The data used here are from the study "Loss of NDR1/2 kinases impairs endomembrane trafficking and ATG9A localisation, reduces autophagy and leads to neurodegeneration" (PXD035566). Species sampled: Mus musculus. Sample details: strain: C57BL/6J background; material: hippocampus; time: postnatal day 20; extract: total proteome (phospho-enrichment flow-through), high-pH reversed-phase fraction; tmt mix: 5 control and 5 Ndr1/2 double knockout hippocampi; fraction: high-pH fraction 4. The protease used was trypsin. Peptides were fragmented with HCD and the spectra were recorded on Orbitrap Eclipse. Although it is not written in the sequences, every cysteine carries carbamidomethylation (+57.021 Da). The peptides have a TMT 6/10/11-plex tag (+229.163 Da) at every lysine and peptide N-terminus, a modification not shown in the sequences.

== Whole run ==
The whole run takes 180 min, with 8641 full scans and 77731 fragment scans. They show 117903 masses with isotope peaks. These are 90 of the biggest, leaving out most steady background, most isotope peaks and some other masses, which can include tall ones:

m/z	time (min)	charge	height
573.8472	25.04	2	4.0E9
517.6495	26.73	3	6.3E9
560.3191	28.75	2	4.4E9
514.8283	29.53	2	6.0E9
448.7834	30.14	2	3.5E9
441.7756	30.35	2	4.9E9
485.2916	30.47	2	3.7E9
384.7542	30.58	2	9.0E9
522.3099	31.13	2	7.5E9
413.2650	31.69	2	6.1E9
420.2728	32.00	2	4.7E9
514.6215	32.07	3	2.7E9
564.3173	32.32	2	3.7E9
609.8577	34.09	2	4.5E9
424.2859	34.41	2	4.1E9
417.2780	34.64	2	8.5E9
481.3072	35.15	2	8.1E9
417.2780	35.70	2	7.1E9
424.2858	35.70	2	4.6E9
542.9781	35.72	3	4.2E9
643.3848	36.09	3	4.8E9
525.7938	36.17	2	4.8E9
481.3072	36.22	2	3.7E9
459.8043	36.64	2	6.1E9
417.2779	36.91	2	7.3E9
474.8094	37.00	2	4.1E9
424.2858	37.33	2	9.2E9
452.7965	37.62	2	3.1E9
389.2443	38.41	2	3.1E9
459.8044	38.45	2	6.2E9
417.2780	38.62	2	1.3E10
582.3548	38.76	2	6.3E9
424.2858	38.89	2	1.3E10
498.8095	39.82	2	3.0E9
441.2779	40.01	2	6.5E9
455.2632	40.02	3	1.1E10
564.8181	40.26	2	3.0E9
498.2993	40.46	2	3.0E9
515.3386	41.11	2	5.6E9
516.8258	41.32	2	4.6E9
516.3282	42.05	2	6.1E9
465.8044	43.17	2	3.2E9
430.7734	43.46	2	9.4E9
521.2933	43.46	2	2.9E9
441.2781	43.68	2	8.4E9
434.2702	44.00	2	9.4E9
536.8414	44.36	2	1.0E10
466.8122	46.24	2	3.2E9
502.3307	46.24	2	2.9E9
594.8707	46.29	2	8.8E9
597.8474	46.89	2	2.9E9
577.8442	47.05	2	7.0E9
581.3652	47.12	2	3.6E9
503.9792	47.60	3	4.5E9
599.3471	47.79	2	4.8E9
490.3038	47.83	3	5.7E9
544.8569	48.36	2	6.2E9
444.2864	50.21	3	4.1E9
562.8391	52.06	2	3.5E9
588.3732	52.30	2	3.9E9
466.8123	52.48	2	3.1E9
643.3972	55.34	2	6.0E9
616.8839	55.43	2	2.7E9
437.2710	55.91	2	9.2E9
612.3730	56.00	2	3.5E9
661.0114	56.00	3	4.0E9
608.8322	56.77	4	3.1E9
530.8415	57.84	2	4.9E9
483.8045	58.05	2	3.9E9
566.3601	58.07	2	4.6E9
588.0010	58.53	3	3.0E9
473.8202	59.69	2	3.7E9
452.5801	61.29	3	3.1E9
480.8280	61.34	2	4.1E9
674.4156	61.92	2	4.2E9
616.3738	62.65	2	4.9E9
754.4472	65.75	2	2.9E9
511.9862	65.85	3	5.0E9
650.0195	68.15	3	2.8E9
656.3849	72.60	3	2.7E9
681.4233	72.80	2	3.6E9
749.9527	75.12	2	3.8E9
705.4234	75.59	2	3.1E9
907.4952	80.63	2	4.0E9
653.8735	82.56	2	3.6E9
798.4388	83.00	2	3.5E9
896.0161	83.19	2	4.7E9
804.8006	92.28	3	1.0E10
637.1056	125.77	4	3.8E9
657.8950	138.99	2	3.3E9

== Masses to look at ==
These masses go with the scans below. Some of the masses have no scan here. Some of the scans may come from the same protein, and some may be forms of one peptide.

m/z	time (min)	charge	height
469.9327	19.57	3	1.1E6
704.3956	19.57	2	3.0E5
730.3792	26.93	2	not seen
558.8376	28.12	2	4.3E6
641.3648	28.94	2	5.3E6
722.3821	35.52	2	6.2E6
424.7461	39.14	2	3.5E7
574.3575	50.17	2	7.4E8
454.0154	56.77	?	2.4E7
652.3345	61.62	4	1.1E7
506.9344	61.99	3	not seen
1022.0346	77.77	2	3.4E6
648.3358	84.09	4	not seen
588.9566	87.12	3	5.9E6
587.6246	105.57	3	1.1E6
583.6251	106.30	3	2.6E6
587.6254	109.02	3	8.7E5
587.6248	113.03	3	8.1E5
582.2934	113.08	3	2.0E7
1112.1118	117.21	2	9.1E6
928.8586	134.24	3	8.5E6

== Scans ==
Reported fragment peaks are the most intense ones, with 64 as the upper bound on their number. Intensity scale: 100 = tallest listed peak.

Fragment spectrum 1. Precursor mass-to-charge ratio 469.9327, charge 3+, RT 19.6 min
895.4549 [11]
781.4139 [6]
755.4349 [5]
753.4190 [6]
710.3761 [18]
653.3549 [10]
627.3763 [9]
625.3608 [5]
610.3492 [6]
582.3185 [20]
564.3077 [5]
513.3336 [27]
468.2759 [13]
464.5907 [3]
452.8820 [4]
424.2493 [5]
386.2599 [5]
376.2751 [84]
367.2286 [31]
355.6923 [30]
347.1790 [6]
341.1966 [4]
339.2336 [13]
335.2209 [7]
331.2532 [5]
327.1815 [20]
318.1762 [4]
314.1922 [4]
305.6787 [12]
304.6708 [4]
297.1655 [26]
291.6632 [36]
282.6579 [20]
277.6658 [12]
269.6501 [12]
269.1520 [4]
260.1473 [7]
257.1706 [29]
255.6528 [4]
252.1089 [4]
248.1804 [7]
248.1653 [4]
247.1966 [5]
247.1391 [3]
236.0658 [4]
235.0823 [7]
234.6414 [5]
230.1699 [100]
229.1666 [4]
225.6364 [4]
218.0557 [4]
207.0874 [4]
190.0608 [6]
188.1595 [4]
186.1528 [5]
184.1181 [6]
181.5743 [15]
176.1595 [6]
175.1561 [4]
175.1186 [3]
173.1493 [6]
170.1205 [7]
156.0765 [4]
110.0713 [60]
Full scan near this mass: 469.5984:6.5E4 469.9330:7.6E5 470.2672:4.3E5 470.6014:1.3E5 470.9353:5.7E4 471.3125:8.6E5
Top hit: HTNAGANHK
Assignment confidence: near certain
Ions assigned: 110.0713 [imm H] | 184.1181 [b1^2] | 225.6364 [b2-H2O^2] | 230.1699 [cleaved tag] | 234.6414 [b2^2] | 252.1089 [int(NH)] | 257.1706 [y2^2] | 282.6579 [b3-H2O^2] | 291.6632 [b3^2] | 305.6787 [y3-NH3^2] | 314.1922 [y3^2] | 318.1762 [b4-H2O^2] | 327.1815 [b4^2] | 339.2336 [a1] | 341.1966 [y4-NH3^2] | 347.1790 [b5-NH3^2] | 355.6923 [b5^2] | 367.2286 [b1] | 376.2751 [y1] | 468.2759 [b2] | 513.3336 [y2] | 564.3077 [b3-H2O] | 582.3185 [b3] | 610.3492 [y3-NH3] | 625.3608 [a4] | 627.3763 [y3] | 653.3549 [b4] | 710.3761 [b5] | 753.4190 [a6] | 755.4349 [y5] | 781.4139 [b6] | 895.4549 [b7]

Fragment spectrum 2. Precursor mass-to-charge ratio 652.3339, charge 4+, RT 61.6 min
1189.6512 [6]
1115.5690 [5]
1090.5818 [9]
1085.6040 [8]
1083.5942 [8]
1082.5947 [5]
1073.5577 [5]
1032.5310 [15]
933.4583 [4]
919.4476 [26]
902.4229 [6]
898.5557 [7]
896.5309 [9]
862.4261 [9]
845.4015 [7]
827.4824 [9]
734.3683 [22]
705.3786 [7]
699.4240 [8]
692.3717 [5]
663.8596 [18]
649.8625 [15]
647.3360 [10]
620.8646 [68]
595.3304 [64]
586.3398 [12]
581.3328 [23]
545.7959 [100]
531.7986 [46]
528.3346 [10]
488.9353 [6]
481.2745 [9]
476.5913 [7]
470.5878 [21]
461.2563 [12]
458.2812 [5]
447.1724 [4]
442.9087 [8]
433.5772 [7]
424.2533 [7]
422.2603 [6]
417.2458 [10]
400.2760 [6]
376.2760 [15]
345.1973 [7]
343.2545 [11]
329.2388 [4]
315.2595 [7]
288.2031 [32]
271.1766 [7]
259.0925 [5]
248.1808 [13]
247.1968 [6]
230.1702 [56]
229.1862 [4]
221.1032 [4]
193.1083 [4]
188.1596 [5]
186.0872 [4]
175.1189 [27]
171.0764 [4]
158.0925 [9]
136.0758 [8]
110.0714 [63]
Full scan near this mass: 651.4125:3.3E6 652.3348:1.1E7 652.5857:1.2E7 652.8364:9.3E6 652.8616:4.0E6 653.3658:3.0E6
Top hit: LGQYRNEVHTM[Oxidation]LGQSTEEIR
Assignment confidence: near certain
Ions assigned: 110.0714 [imm H] | 136.0758 [imm Y] | 158.0925 [y1-NH3] | 175.1189 [y1] | 186.0872 [int(GQ)] | 230.1702 [cleaved tag] | 259.0925 [int(EE)] | 271.1766 [y2-NH3] | 288.2031 [y2] | 315.2595 [a1] | 343.2545 [b1] | 400.2760 [b2] | 417.2458 [y3] | 424.2533 [b5^2] | 442.9087 [b9^3] | 447.1724 [int(STEE)] | 476.5913 [b10^3] | 481.2745 [b6^2] | 528.3346 [b3] | 545.7959 [b7^2] | 595.3304 [b8^2] | 647.3360 [y5] | 663.8596 [b9^2] | 705.3786 [b10-H2O^2] | 734.3683 [y6] | 845.4015 [y7-NH3] | 862.4261 [y7] | 902.4229 [y8-NH3] | 919.4476 [y8] | 1032.5310 [y9] | 1073.5577 [b7-NH3] | 1090.5818 [b7] | 1115.5690 [y10-CH4SO] | 1189.6512 [b8]

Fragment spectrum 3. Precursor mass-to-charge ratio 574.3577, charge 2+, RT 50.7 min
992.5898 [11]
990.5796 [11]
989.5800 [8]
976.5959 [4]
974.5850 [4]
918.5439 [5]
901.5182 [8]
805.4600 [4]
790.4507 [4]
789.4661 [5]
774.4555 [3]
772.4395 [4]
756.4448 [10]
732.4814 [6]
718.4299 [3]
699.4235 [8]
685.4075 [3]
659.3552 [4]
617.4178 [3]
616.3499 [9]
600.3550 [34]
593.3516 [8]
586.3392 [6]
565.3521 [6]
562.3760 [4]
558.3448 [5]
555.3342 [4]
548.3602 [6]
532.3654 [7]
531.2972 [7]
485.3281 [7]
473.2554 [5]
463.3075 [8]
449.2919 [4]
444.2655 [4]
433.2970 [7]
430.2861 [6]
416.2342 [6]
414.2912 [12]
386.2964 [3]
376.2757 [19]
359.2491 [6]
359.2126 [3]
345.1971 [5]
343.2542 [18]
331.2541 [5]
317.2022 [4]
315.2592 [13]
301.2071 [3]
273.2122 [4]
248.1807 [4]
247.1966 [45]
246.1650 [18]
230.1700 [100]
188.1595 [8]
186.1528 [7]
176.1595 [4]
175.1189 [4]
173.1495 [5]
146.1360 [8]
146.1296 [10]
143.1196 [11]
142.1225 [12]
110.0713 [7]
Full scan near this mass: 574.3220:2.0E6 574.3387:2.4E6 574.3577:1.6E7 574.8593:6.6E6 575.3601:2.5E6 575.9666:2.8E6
Top hit: VTADVGK
Assignment confidence: toss-up
Other possibilities: ADGIVSK (long shot)
The evidence is split between these peptides.
Ions assigned for the leading candidate: 230.1700 [cleaved tag] | 359.2491 [y1-NH3] | 376.2757 [y1] | 430.2861 [b2] | 433.2970 [y2] | 532.3654 [y3] | 565.3521 [parent-H2O^2] | 616.3499 [b4] | 718.4299 [y5] | 772.4395 [b6]

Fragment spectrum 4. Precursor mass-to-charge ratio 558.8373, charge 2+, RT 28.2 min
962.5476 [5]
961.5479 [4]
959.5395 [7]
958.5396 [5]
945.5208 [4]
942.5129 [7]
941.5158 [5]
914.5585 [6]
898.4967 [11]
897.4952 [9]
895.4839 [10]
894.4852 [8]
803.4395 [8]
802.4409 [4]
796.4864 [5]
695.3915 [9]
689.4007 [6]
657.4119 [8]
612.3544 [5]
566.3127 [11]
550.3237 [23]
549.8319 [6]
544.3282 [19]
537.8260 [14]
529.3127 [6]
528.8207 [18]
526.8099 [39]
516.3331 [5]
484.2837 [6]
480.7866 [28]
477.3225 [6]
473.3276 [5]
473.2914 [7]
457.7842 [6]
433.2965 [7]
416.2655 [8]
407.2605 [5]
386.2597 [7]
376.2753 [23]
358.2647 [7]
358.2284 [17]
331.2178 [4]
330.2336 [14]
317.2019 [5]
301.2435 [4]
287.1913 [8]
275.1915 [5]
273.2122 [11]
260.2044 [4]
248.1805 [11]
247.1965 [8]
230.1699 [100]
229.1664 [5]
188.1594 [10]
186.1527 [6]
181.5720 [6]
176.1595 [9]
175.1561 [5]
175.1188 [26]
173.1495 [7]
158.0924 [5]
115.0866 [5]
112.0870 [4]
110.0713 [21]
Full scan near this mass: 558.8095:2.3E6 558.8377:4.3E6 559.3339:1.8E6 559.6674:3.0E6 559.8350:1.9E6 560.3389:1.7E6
Top hit: GVSAIRER
Assignment confidence: near certain
Ions assigned: 112.0870 [imm R-NH3] | 158.0924 [y1-NH3] | 175.1188 [y1] | 230.1699 [cleaved tag] | 287.1913 [b1] | 358.2647 [a2] | 386.2597 [b2] | 407.2605 [b6^2] | 473.2914 [b3] | 516.3331 [a4] | 544.3282 [b4] | 549.8319 [parent-H2O^2] | 550.3237 [parent-NH3^2] | 657.4119 [b5] | 796.4864 [b6-NH3]

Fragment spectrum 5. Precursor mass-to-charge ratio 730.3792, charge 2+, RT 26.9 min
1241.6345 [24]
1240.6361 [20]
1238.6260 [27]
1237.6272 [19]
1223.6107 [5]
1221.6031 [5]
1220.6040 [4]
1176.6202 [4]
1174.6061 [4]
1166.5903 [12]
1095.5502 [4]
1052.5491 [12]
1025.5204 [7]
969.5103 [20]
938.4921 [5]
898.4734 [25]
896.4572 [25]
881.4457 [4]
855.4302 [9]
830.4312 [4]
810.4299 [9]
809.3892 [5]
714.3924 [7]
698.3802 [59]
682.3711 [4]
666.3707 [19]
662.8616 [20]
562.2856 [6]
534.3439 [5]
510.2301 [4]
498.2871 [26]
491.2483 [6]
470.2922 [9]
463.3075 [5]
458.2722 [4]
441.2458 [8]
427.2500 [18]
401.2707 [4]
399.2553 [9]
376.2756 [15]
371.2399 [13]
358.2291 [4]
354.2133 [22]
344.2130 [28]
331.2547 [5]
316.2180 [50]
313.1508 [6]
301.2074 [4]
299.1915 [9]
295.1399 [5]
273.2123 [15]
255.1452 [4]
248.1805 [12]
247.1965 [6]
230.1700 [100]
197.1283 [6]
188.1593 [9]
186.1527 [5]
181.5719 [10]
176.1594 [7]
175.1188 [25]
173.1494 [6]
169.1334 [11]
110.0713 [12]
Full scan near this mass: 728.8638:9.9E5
Top hit: NM[Oxidation]APSQQSPVR
Assignment confidence: near certain
Ions assigned: 175.1188 [y1] | 230.1700 [cleaved tag] | 295.1399 [int(PSQ-H2O)] | 313.1508 [int(PSQ)] | 316.2180 [a1] | 344.2130 [b1] | 354.2133 [y3-NH3] | 371.2399 [y3] | 427.2500 [b2-CH4SO] | 441.2458 [y4-NH3] | 458.2722 [y4] | 491.2483 [b2] | 498.2871 [b3-CH4SO] | 562.2856 [b3] | 682.3711 [b5-CH4SO] | 698.3802 [parent-CH4SO^2] | 714.3924 [y6] | 810.4299 [b6-CH4SO] | 881.4457 [y8-NH3] | 898.4734 [y8] | 938.4921 [b7-CH4SO] | 969.5103 [y9] | 1025.5204 [b8-CH4SO] | 1052.5491 [y10-CH4SO]

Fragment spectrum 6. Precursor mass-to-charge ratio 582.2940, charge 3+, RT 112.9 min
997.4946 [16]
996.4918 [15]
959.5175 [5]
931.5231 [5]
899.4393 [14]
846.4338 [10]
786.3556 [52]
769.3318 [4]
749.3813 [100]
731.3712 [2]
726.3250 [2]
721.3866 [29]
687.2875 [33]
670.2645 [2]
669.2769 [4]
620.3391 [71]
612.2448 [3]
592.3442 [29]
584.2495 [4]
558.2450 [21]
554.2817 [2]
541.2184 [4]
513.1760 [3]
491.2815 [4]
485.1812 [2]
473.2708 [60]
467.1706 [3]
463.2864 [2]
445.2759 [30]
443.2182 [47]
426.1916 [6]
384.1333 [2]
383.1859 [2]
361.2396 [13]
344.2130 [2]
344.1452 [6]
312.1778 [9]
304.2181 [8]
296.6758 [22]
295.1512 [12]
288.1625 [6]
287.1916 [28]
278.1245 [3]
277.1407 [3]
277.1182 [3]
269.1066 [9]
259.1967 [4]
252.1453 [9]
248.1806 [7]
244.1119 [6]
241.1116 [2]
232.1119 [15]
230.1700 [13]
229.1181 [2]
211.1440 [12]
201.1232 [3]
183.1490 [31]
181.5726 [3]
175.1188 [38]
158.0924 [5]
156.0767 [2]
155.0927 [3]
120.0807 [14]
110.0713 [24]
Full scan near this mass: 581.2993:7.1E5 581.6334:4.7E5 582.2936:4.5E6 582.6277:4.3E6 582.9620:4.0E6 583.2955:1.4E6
Top hit: GWFEPIVEDMHR
Assignment confidence: near certain
Ions assigned: 110.0713 [imm H] | 120.0807 [imm F] | 158.0924 [y1-NH3] | 175.1188 [y1] | 183.1490 [int(PI-CO)] | 201.1232 [int(VE-CO)] | 211.1440 [int(PI)] | 229.1181 [int(VE)] | 230.1700 [cleaved tag] | 241.1116 [int(MH-CO)] | 259.1967 [a1] | 269.1066 [int(MH)] | 277.1182 [int(FE)] | 287.1916 [b1] | 295.1512 [y2-NH3] | 312.1778 [y2] | 344.1452 [y5^2] | 384.1333 [int(DMH)] | 426.1916 [y3-NH3] | 443.2182 [y3] | 445.2759 [a2] | 473.2708 [b2] | 513.1760 [int(EDMH)] | 541.2184 [y4-NH3] | 554.2817 [int(PIVED)] | 558.2450 [y4] | 592.3442 [a3] | 620.3391 [b3] | 669.2769 [y5-H2O] | 670.2645 [y5-NH3] | 687.2875 [y5] | 721.3866 [a4] | 731.3712 [b4-H2O] | 749.3813 [b4] | 769.3318 [y6-NH3] | 786.3556 [y6] | 846.4338 [b5] | 899.4393 [y7] | 931.5231 [a6] | 959.5175 [b6] | 996.4918 [y8] | 997.4946 [y8 iso1]

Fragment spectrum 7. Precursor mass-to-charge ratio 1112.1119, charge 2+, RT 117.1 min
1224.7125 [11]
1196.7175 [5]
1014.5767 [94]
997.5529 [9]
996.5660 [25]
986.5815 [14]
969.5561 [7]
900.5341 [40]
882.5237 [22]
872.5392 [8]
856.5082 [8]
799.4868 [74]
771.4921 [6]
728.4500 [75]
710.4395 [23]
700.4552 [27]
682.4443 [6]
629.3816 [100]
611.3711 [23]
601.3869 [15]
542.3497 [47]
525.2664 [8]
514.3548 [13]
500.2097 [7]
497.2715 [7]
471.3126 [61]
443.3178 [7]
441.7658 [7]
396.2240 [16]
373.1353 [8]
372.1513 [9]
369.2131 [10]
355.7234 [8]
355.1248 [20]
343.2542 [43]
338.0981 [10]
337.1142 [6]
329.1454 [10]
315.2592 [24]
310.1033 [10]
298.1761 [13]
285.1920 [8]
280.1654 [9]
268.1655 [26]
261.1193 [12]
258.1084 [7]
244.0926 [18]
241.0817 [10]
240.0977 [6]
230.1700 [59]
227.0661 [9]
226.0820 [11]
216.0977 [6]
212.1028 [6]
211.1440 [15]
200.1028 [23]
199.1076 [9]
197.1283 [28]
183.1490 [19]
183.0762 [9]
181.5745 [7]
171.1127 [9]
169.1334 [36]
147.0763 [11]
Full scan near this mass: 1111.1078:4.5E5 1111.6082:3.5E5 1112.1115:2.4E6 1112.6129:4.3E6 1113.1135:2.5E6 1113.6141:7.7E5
Top hit: IQASVATNPIITPVAQENQ
Assignment confidence: near certain
Ions assigned: 147.0763 [y1] | 169.1334 [int(PV-CO)] | 171.1127 [int(VA)] | 183.1490 [int(PI-CO)] | 197.1283 [int(PV)] | 199.1076 [int(TP)] | 200.1028 [int(QA)] | 211.1440 [int(PI)] | 212.1028 [int(NP)] | 216.0977 [int(TN)] | 230.1700 [cleaved tag] | 240.0977 [int(QE-H2O)] | 244.0926 [y2-NH3] | 258.1084 [int(QE)] | 261.1193 [y2] | 268.1655 [int(PVA)] | 280.1654 [int(TPV-H2O)] | 298.1761 [int(TPV)] | 315.2592 [a1] | 329.1454 [int(AQE)] | 343.2542 [b1] | 369.2131 [int(TPVA)] | 372.1513 [y3-H2O] | 373.1353 [y3-NH3] | 396.2240 [int(PVAQ)] | 443.3178 [a2] | 471.3126 [b2] | 500.2097 [y4-H2O] | 514.3548 [a3] | 525.2664 [int(PVAQE)] | 542.3497 [b3] | 601.3869 [a4] | 611.3711 [b4-H2O] | 629.3816 [b4] | 700.4552 [a5] | 710.4395 [b5-H2O] | 728.4500 [b5] | 771.4921 [a6] | 799.4868 [b6] | 872.5392 [a7] | 882.5237 [b7-H2O] | 900.5341 [b7] | 986.5815 [a8] | 996.5660 [b8-H2O] | 997.5529 [b8-NH3] | 1014.5767 [b8] | 1196.7175 [a10] | 1224.7125 [b10]

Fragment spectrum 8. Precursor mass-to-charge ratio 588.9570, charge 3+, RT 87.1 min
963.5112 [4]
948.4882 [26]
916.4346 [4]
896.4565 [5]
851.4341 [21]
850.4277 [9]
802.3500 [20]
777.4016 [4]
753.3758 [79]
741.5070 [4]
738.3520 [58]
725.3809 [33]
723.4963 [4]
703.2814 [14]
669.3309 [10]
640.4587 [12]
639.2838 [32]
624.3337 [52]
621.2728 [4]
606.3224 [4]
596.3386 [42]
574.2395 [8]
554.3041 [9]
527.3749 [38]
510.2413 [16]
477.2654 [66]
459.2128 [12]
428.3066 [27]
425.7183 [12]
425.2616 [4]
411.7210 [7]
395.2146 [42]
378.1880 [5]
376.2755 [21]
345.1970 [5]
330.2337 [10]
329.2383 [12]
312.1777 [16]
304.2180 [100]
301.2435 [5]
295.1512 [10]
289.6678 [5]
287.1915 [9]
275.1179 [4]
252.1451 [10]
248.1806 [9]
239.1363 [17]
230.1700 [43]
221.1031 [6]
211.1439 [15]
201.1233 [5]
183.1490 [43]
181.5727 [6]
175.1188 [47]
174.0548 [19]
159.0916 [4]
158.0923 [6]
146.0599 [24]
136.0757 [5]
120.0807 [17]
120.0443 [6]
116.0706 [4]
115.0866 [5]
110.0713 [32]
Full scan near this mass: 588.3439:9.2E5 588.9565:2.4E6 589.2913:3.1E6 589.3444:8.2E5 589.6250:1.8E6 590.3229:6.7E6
Relative to scan 6, the neutral mass is about 19.99 Da heavier. Shared peaks include scan 6's b1, y1 and y2.
Top hit: GW[Trp->Kynurenin]FEPIVEDM[Oxidation]HR
Assignment confidence: very likely
Ions assigned: 110.0713 [imm H] | 120.0807 [imm F] | 158.0923 [y1-NH3] | 159.0916 [imm W] | 175.1188 [y1] | 230.1700 [cleaved tag] | 287.1915 [b1] | 295.1512 [y2-NH3] | 312.1777 [y2] | 395.2146 [y3-CH4SO] | 459.2128 [y3] | 477.2654 [b2] | 510.2413 [y4-CH4SO] | 574.2395 [y4] | 596.3386 [a3] | 606.3224 [b3-H2O] | 624.3337 [b3] | 639.2838 [y5-CH4SO] | 703.2814 [y5] | 725.3809 [a4] | 738.3520 [y6-CH4SO] | 753.3758 [b4] | 802.3500 [y6] | 850.4277 [b5] | 851.4341 [y7-CH4SO] | 948.4882 [y8-CH4SO] | 963.5112 [b6]

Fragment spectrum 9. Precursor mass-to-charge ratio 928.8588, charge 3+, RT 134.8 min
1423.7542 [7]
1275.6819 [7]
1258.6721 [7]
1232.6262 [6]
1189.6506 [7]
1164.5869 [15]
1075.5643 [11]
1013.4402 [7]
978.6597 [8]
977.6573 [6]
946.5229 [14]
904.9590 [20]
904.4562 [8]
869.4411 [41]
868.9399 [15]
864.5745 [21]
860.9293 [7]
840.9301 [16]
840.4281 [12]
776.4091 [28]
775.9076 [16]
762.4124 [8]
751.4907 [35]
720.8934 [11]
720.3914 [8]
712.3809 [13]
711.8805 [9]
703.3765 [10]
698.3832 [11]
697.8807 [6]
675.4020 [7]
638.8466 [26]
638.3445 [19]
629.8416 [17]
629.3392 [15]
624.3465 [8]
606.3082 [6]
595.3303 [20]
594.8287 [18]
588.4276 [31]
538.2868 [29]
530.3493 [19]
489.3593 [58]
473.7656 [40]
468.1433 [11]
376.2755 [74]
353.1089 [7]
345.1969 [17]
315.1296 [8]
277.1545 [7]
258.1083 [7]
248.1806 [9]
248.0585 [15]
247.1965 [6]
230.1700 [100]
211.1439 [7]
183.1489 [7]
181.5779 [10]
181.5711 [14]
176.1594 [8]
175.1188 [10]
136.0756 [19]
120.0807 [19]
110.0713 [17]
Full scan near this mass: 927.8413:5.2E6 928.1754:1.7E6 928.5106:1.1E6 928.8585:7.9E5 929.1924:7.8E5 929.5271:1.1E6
Top hit: DKEDELSFQEGAIIYVIK
Assignment confidence: near certain
Ions assigned: 120.0807 [imm F] | 136.0756 [imm Y] | 230.1700 [cleaved tag] | 258.1083 [int(QE)] | 277.1545 [int(IY)] | 315.1296 [int(QEG)] | 345.1969 [b1] | 376.2755 [y1] | 473.7656 [b4^2] | 489.3593 [y2] | 538.2868 [b5^2] | 588.4276 [y3] | 594.8287 [b6^2] | 595.3303 [b6^2 iso1] | 629.3392 [b7-H2O^2] | 629.8416 [b7-H2O^2 iso1] | 638.3445 [b7^2] | 638.8466 [b7^2 iso1] | 711.8805 [b8^2] | 712.3809 [b8^2 iso1] | 751.4907 [y4] | 775.9076 [b9^2] | 776.4091 [b9^2 iso1] | 840.4281 [b10^2] | 840.9301 [b10^2 iso1] | 864.5745 [y5] | 868.9399 [b11^2] | 904.4562 [b12^2] | 946.5229 [b4] | 977.6573 [y6] | 1075.5643 [b5] | 1275.6819 [b7]

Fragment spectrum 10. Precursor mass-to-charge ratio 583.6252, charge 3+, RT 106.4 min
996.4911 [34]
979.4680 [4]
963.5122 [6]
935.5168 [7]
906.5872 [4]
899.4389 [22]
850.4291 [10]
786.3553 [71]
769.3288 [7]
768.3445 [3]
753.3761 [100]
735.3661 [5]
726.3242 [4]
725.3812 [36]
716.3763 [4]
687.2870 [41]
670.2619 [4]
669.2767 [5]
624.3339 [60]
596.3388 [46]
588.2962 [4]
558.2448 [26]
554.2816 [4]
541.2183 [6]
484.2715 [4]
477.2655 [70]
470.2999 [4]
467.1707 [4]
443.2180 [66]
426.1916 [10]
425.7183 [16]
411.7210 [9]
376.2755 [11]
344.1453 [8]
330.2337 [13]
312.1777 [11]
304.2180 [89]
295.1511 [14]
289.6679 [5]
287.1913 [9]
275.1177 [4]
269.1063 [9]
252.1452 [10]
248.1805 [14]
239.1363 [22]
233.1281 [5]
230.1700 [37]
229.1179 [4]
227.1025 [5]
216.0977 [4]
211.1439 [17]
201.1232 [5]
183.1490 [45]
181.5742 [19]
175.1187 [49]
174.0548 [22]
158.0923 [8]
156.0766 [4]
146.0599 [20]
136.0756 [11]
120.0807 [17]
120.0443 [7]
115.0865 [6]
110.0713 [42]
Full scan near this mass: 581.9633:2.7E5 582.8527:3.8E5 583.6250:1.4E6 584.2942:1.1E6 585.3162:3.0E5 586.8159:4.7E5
Against scan 6, the neutral mass is about 3.99 Da heavier. Recurring here: that scan's y2, y3, y4, y5, y5^2, y6, y7 and y8. Moved by the same mass: scan 6's b2 to 477.2655, b3 to 624.3339, b4 to 753.3761, b5 to 850.4291, b6 to 963.5122.
Top hit: GW[Trp->Kynurenin]FEPIVEDMHR
Assignment confidence: very likely
Ions assigned: 110.0713 [imm H] | 120.0807 [imm F] | 158.0923 [y1-NH3] | 175.1187 [y1] | 183.1490 [int(PI-CO)] | 201.1232 [int(VE-CO)] | 211.1439 [int(PI)] | 227.1025 [int(EP)] | 229.1179 [int(VE)] | 230.1700 [cleaved tag] | 269.1063 [int(MH)] | 287.1913 [b1] | 295.1511 [y2-NH3] | 312.1777 [y2] | 344.1453 [y5^2] | 426.1916 [y3-NH3] | 443.2180 [y3] | 477.2655 [b2] | 541.2183 [y4-NH3] | 554.2816 [int(PIVED)] | 558.2448 [y4] | 596.3388 [a3] | 624.3339 [b3] | 669.2767 [y5-H2O] | 670.2619 [y5-NH3] | 687.2870 [y5] | 725.3812 [a4] | 735.3661 [b4-H2O] | 753.3761 [b4] | 768.3445 [y6-H2O] | 769.3288 [y6-NH3] | 786.3553 [y6] | 850.4291 [b5] | 899.4389 [y7] | 935.5168 [a6] | 963.5122 [b6] | 979.4680 [y8-NH3] | 996.4911 [y8]

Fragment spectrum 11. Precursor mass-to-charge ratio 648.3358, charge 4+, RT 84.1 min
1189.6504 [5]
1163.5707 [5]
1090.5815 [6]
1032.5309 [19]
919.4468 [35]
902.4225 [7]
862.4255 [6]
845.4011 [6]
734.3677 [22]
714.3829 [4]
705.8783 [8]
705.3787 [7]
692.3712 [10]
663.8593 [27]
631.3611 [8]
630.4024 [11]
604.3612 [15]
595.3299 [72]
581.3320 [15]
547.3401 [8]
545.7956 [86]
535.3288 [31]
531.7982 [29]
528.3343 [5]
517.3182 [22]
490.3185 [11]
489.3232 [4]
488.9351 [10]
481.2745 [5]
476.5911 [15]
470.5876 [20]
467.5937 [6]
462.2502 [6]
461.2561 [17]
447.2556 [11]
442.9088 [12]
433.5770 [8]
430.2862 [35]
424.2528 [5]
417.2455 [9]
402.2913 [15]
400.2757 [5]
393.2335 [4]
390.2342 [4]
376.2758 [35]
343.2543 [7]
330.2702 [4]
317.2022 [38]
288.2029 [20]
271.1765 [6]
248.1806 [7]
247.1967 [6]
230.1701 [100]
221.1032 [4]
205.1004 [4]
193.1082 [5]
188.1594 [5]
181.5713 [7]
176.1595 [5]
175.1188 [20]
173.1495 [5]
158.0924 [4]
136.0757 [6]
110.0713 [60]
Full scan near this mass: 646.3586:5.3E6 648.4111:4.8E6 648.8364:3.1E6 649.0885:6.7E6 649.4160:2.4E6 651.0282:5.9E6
Relative to scan 2, the neutral mass is about 15.99 Da lighter. Shared peaks include that scan's b10^3, y1, y2, y3, y6, y7, y8 and y9.
Top hit: LGQYRNEVHTMLGQSTEEIR
Assignment confidence: near certain
Ions assigned: 110.0713 [imm H] | 136.0757 [imm Y] | 158.0924 [y1-NH3] | 175.1188 [y1] | 230.1701 [cleaved tag] | 271.1765 [y2-NH3] | 288.2029 [y2] | 343.2543 [b1] | 400.2757 [b2] | 417.2455 [y3] | 424.2528 [b5^2] | 442.9088 [b9^3] | 476.5911 [b10^3] | 481.2745 [b6^2] | 528.3343 [b3] | 545.7956 [b7^2] | 595.3299 [b8^2] | 663.8593 [b9^2] | 705.3787 [b10-H2O^2] | 705.8783 [b10-H2O^2 iso1] | 714.3829 [b10^2] | 734.3677 [y6] | 845.4011 [y7-NH3] | 862.4255 [y7] | 902.4225 [y8-NH3] | 919.4468 [y8] | 1032.5309 [y9] | 1090.5815 [b7] | 1163.5707 [y10] | 1189.6504 [b8]

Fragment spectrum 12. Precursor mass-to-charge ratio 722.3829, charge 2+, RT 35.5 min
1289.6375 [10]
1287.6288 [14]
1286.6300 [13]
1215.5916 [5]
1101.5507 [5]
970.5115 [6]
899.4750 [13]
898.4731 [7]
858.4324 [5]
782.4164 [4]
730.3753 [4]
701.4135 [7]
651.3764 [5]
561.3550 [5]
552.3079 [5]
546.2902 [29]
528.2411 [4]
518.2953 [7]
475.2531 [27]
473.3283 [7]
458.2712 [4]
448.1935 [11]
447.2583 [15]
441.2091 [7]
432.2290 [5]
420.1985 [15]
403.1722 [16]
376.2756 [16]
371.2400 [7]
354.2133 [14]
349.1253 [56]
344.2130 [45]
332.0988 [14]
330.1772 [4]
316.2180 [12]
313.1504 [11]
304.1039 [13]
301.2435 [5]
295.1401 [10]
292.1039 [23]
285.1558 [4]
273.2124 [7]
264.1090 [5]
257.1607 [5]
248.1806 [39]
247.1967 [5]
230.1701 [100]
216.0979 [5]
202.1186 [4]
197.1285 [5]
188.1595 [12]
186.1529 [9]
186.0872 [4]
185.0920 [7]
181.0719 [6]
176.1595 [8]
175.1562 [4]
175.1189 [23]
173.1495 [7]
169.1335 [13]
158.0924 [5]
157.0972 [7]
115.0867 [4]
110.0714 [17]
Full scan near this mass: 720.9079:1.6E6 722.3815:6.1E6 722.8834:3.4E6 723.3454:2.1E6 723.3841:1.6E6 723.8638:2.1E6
Relative to scan 5, this peptide measures about 15.99 Da lighter. The peaks in common include scan 5's b1, y1, y3, y4 and y8. Shifted by that mass: scan 5's b2 to 475.2531, b3 to 546.2902.
Top hit: NMAPSQQSPVR
Assignment confidence: near certain
Ions assigned: 158.0924 [y1-NH3] | 175.1189 [y1] | 230.1701 [cleaved tag] | 257.1607 [y2-NH3] | 285.1558 [y5-NH3^2] | 295.1401 [int(PSQ-H2O)] | 313.1504 [int(PSQ)] | 316.2180 [a1] | 344.2130 [b1] | 354.2133 [y3-NH3] | 371.2400 [y3] | 441.2091 [int(PSQQ)] | 447.2583 [a2] | 458.2712 [y4] | 475.2531 [b2] | 518.2953 [a3] | 528.2411 [int(PSQQS)] | 546.2902 [b3] | 730.3753 [b5] | 858.4324 [b6] | 898.4731 [y8]

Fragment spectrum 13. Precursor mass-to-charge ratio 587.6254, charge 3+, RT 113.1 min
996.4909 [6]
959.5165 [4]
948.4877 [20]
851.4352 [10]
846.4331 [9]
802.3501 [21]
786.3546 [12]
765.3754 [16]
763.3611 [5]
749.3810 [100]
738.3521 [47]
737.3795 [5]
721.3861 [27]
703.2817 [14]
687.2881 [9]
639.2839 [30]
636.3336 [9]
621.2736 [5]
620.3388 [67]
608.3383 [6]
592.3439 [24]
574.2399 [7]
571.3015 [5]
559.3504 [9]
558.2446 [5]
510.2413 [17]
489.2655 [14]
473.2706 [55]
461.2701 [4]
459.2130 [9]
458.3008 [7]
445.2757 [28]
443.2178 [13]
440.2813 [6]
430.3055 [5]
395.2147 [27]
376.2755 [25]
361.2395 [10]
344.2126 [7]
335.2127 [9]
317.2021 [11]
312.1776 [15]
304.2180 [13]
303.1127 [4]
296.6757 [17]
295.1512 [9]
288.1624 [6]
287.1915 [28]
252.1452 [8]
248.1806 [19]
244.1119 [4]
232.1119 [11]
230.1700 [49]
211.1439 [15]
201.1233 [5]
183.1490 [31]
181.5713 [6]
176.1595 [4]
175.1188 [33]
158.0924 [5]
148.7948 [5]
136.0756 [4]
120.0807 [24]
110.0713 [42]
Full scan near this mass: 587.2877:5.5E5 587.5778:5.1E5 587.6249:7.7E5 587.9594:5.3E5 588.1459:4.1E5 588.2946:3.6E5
Compared with scan 8, this peptide measures about 3.99 Da lighter. The peaks in common include scan 8's b1, y1, y2, y3, y4, y5 and y6. Moved by the same mass: that scan's b2 to 473.2706, b3 to 620.3388, b4 to 749.3810, b5 to 846.4331, b6 to 959.5165.
Top hit: GWFEPIVEDM[Oxidation]HR
Assignment confidence: near certain
Ions assigned: 110.0713 [imm H] | 120.0807 [imm F] | 158.0924 [y1-NH3] | 175.1188 [y1] | 183.1490 [int(PI-CO)] | 211.1439 [int(PI)] | 230.1700 [cleaved tag] | 287.1915 [b1] | 295.1512 [y2-NH3] | 312.1776 [y2] | 395.2147 [y3-CH4SO] | 445.2757 [a2] | 459.2130 [y3] | 473.2706 [b2] | 510.2413 [y4-CH4SO] | 574.2399 [y4] | 592.3439 [a3] | 620.3388 [b3] | 639.2839 [y5-CH4SO] | 703.2817 [y5] | 721.3861 [a4] | 738.3521 [y6-CH4SO] | 749.3810 [b4] | 802.3501 [y6] | 846.4331 [b5] | 851.4352 [y7-CH4SO] | 948.4877 [y8-CH4SO] | 959.5165 [b6]

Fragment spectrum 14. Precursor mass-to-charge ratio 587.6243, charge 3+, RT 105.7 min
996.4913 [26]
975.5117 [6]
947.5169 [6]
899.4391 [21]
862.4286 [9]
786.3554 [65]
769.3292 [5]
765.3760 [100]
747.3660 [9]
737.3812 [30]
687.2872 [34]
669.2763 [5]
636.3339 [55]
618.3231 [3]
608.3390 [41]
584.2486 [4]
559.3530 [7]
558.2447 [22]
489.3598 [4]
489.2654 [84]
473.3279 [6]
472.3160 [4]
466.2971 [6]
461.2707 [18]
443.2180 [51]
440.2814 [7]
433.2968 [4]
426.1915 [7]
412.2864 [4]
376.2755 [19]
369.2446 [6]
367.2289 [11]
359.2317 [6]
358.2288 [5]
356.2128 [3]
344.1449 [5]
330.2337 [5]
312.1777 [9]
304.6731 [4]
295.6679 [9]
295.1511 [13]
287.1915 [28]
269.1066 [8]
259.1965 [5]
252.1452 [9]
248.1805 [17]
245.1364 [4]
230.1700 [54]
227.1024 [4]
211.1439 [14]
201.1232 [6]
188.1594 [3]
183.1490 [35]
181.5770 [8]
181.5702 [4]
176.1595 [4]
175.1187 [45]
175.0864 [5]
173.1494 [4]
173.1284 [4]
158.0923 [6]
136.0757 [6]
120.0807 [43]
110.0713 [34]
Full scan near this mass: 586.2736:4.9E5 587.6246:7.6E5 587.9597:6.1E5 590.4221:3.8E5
The same precursor as scan 13, but 7 min earlier. A modification may sit on another residue here, which would move the fragments between the two sites. Recurring here: that scan's b1, y1 and y2.
Top hit: GW[Oxidation]FEPIVEDMHR
Assignment confidence: very likely
Ions assigned: 110.0713 [imm H] | 120.0807 [imm F] | 158.0923 [y1-NH3] | 175.1187 [y1] | 183.1490 [int(PI-CO)] | 211.1439 [int(PI)] | 227.1024 [int(EP)] | 230.1700 [cleaved tag] | 259.1965 [a1] | 269.1066 [int(MH)] | 287.1915 [b1] | 295.1511 [y2-NH3] | 312.1777 [y2] | 344.1449 [y5^2] | 426.1915 [y3-NH3] | 443.2180 [y3] | 461.2707 [a2] | 489.2654 [b2] | 558.2447 [y4] | 608.3390 [a3] | 618.3231 [b3-H2O] | 636.3339 [b3] | 669.2763 [y5-H2O] | 687.2872 [y5] | 737.3812 [a4] | 747.3660 [b4-H2O] | 765.3760 [b4] | 769.3292 [y6-NH3] | 786.3554 [y6] | 862.4286 [b5] | 899.4391 [y7] | 947.5169 [a6] | 975.5117 [b6] | 996.4913 [y8]

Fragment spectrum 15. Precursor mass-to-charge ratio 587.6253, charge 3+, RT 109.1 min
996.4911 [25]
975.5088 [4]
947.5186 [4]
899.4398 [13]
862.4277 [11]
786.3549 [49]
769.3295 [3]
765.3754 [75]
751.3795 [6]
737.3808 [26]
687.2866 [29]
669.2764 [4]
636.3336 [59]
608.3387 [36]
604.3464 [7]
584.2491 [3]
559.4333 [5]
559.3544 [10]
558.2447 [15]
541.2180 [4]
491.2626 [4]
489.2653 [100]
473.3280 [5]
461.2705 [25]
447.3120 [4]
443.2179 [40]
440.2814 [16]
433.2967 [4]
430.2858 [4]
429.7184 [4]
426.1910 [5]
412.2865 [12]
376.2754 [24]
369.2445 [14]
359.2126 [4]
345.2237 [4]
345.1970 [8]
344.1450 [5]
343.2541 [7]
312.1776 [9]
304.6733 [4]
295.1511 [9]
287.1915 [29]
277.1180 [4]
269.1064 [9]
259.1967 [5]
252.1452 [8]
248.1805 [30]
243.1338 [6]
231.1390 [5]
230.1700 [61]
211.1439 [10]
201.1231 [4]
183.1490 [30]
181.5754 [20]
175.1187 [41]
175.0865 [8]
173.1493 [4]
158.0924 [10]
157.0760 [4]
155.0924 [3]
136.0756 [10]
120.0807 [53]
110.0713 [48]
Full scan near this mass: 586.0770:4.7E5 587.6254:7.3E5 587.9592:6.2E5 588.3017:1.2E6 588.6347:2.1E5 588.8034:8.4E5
Same precursor as scan 13, but 4 min earlier. A modification may sit on another residue here, which would move the fragments between the two sites. The peaks in common include that scan's b1, y1 and y2.
Top hit: GW[Oxidation]FEPIVEDMHR
Assignment confidence: very likely
Ions assigned: 110.0713 [imm H] | 120.0807 [imm F] | 158.0924 [y1-NH3] | 175.1187 [y1] | 183.1490 [int(PI-CO)] | 211.1439 [int(PI)] | 230.1700 [cleaved tag] | 259.1967 [a1] | 269.1064 [int(MH)] | 277.1180 [int(FE)] | 287.1915 [b1] | 295.1511 [y2-NH3] | 312.1776 [y2] | 344.1450 [y5^2] | 426.1910 [y3-NH3] | 443.2179 [y3] | 461.2705 [a2] | 489.2653 [b2] | 541.2180 [y4-NH3] | 558.2447 [y4] | 608.3387 [a3] | 636.3336 [b3] | 669.2764 [y5-H2O] | 687.2866 [y5] | 737.3808 [a4] | 765.3754 [b4] | 769.3295 [y6-NH3] | 786.3549 [y6] | 862.4277 [b5] | 899.4398 [y7] | 947.5186 [a6] | 975.5088 [b6] | 996.4911 [y8]

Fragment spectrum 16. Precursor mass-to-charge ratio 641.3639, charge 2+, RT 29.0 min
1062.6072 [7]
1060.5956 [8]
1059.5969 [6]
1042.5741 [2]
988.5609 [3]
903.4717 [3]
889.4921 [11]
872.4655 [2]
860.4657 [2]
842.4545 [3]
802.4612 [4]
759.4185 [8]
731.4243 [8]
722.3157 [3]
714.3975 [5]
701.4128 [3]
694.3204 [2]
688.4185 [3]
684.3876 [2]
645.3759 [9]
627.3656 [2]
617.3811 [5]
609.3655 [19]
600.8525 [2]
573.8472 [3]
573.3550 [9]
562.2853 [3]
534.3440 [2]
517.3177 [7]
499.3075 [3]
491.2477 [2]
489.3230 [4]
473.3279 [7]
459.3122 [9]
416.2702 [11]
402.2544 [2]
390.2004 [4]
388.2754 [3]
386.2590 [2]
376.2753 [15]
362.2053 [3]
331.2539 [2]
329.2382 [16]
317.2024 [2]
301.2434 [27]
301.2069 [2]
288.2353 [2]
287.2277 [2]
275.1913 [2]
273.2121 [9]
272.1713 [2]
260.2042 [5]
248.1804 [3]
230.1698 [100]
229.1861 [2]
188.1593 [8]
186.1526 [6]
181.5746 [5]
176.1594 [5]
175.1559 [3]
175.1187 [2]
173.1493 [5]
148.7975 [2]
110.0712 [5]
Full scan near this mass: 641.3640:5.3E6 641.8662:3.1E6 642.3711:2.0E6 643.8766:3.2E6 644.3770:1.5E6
Top hit: VSTQNM[Oxidation]K
Assignment confidence: near certain
Ions assigned: 230.1698 [cleaved tag] | 301.2434 [a1] | 329.2382 [b1] | 376.2753 [y1] | 388.2754 [a2] | 416.2702 [b2] | 459.3122 [y2-CH4SO] | 489.3230 [a3] | 499.3075 [b3-H2O] | 517.3177 [b3] | 573.3550 [y3-CH4SO] | 609.3655 [parent-CH4SO^2] | 617.3811 [a4] | 627.3656 [b4-H2O] | 645.3759 [b4] | 701.4128 [y4-CH4SO] | 731.4243 [a5] | 759.4185 [b5] | 802.4612 [y5-CH4SO] | 842.4545 [b6-CH4SO] | 889.4921 [y6-CH4SO]

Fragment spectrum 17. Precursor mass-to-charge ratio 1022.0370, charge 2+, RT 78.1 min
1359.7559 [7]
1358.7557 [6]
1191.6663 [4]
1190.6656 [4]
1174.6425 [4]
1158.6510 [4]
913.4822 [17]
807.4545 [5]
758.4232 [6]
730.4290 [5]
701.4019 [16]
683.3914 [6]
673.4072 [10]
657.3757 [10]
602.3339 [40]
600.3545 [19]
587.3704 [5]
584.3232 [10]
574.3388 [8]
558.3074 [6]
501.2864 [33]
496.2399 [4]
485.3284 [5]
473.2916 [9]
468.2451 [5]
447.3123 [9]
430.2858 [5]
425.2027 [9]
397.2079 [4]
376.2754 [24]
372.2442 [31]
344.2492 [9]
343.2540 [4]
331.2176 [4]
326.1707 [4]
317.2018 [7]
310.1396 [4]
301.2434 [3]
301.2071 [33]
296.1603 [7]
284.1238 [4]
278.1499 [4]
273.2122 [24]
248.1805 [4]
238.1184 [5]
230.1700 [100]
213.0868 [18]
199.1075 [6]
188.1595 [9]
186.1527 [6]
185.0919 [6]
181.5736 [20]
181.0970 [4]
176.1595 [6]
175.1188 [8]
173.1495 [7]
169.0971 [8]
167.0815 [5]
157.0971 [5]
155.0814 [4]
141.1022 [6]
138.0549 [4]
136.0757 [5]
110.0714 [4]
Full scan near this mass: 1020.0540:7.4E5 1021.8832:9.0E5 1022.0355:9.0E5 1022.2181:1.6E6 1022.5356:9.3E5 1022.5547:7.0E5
Top hit: AALDGTPGM[Oxidation]IGYGM[Oxidation]AK
Assignment confidence: near certain
Ions assigned: 136.0757 [imm Y] | 230.1700 [cleaved tag] | 273.2122 [a1] | 301.2071 [b1] | 344.2492 [a2] | 372.2442 [b2] | 376.2754 [y1] | 430.2858 [y2-NH3] | 447.3123 [y2] | 485.3284 [b3] | 587.3704 [y4-CH4SO] | 600.3545 [b4] | 657.3757 [b5] | 730.4290 [a6] | 758.4232 [b6] | 807.4545 [y6-CH4SO]
Looks chimeric with: AAETVPDLPSPPTEAPAPASNTSTRK (3+), giving 501.2864 [b3] | 602.3339 [b4] | 701.4019 [b5] | 913.4822 [b7] | 1190.6656 [y9] | 1358.7557 [y11]

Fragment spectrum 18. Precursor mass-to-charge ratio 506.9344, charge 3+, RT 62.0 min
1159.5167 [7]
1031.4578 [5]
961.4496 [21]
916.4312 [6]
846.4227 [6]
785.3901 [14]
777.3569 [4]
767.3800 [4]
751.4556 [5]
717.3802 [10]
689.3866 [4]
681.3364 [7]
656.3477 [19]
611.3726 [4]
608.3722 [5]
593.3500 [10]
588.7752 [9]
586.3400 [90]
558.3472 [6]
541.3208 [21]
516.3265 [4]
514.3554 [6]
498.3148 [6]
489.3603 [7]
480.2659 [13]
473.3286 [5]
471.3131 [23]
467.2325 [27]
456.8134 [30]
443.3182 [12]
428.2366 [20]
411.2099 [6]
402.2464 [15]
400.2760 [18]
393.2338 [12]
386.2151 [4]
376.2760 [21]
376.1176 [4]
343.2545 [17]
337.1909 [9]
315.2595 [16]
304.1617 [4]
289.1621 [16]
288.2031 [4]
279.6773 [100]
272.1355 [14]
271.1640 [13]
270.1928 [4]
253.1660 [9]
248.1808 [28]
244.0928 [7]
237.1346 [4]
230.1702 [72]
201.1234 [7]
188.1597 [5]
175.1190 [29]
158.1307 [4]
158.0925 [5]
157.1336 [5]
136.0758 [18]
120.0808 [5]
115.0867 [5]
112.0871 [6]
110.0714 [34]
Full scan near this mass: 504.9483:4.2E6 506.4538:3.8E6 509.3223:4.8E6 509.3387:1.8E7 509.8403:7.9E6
Top hit: LGADMEDLRNR
Assignment confidence: near certain
Ions assigned: 112.0871 [imm R-NH3] | 158.0925 [y1-NH3] | 175.1190 [y1] | 230.1702 [cleaved tag] | 244.0928 [int(GAD)] | 270.1928 [int(LR)] | 271.1640 [y4-NH3^2] | 272.1355 [y2-NH3] | 279.6773 [y4^2] | 289.1621 [y2] | 315.2595 [a1] | 337.1909 [y5^2] | 343.2545 [b1] | 376.1176 [int(DME)] | 400.2760 [b2] | 428.2366 [y3-NH3] | 443.3182 [a3] | 467.2325 [y7^2] | 471.3131 [b3] | 541.3208 [y4-NH3] | 558.3472 [y4] | 586.3400 [b4] | 588.7752 [y10^2] | 656.3477 [y5-NH3] | 689.3866 [a5] | 717.3802 [b5] | 785.3901 [y6-NH3] | 846.4227 [b6] | 916.4312 [y7-NH3] | 961.4496 [b7] | 1031.4578 [y8-NH3] | 1159.5167 [y10-NH3]

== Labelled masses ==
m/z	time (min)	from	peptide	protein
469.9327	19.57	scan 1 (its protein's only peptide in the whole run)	HTNAGANHK	Zc3h6 (rests on one peptide)
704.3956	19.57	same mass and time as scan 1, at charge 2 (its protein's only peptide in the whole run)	HTNAGANHK	Zc3h6 (rests on one peptide)
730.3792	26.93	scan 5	NM[Oxidation]APSQQSPVR	Abi2
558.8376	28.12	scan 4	GVSAIRER	Apoe
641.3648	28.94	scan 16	VSTQNM[Oxidation]K	Abi2
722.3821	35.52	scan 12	NMAPSQQSPVR	Abi2
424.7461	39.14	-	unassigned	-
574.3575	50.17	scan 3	VTADVGK (uncertain)	Qdpr, if the peptide is right
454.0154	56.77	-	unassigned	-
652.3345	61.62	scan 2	LGQYRNEVHTM[Oxidation]LGQSTEEIR	Apoe
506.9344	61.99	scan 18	LGADMEDLRNR	Apoe
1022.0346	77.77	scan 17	AALDGTPGM[Oxidation]IGYGM[Oxidation]AK	Qdpr
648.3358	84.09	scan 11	LGQYRNEVHTMLGQSTEEIR	Apoe
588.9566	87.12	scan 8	GW[Trp->Kynurenin]FEPIVEDM[Oxidation]HR	Apoe
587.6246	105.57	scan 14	GW[Oxidation]FEPIVEDMHR	Apoe
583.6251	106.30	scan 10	GW[Trp->Kynurenin]FEPIVEDMHR	Apoe
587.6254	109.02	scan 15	GW[Oxidation]FEPIVEDMHR	Apoe
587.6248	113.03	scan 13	GWFEPIVEDM[Oxidation]HR	Apoe
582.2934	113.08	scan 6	GWFEPIVEDMHR	Apoe
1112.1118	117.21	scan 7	IQASVATNPIITPVAQENQ	Apoe
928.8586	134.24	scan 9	DKEDELSFQEGAIIYVIK	Abi2

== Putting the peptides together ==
- Scans 2, 4, 6, 7, 8, 10, 11, 13, 14, 15 and 18: 5 peptides of Apolipoprotein E (Apoe, P08226). These scans cover residues 114-144, 183-190, 273-284 and 293-311 of its 311 residues.
- Scans 5, 9, 12 and 16: 3 peptides of Abl interactor 2 (Abi2, P62484). These scans cover residues 155-161, 214-224 and 398-415 of its 446 residues.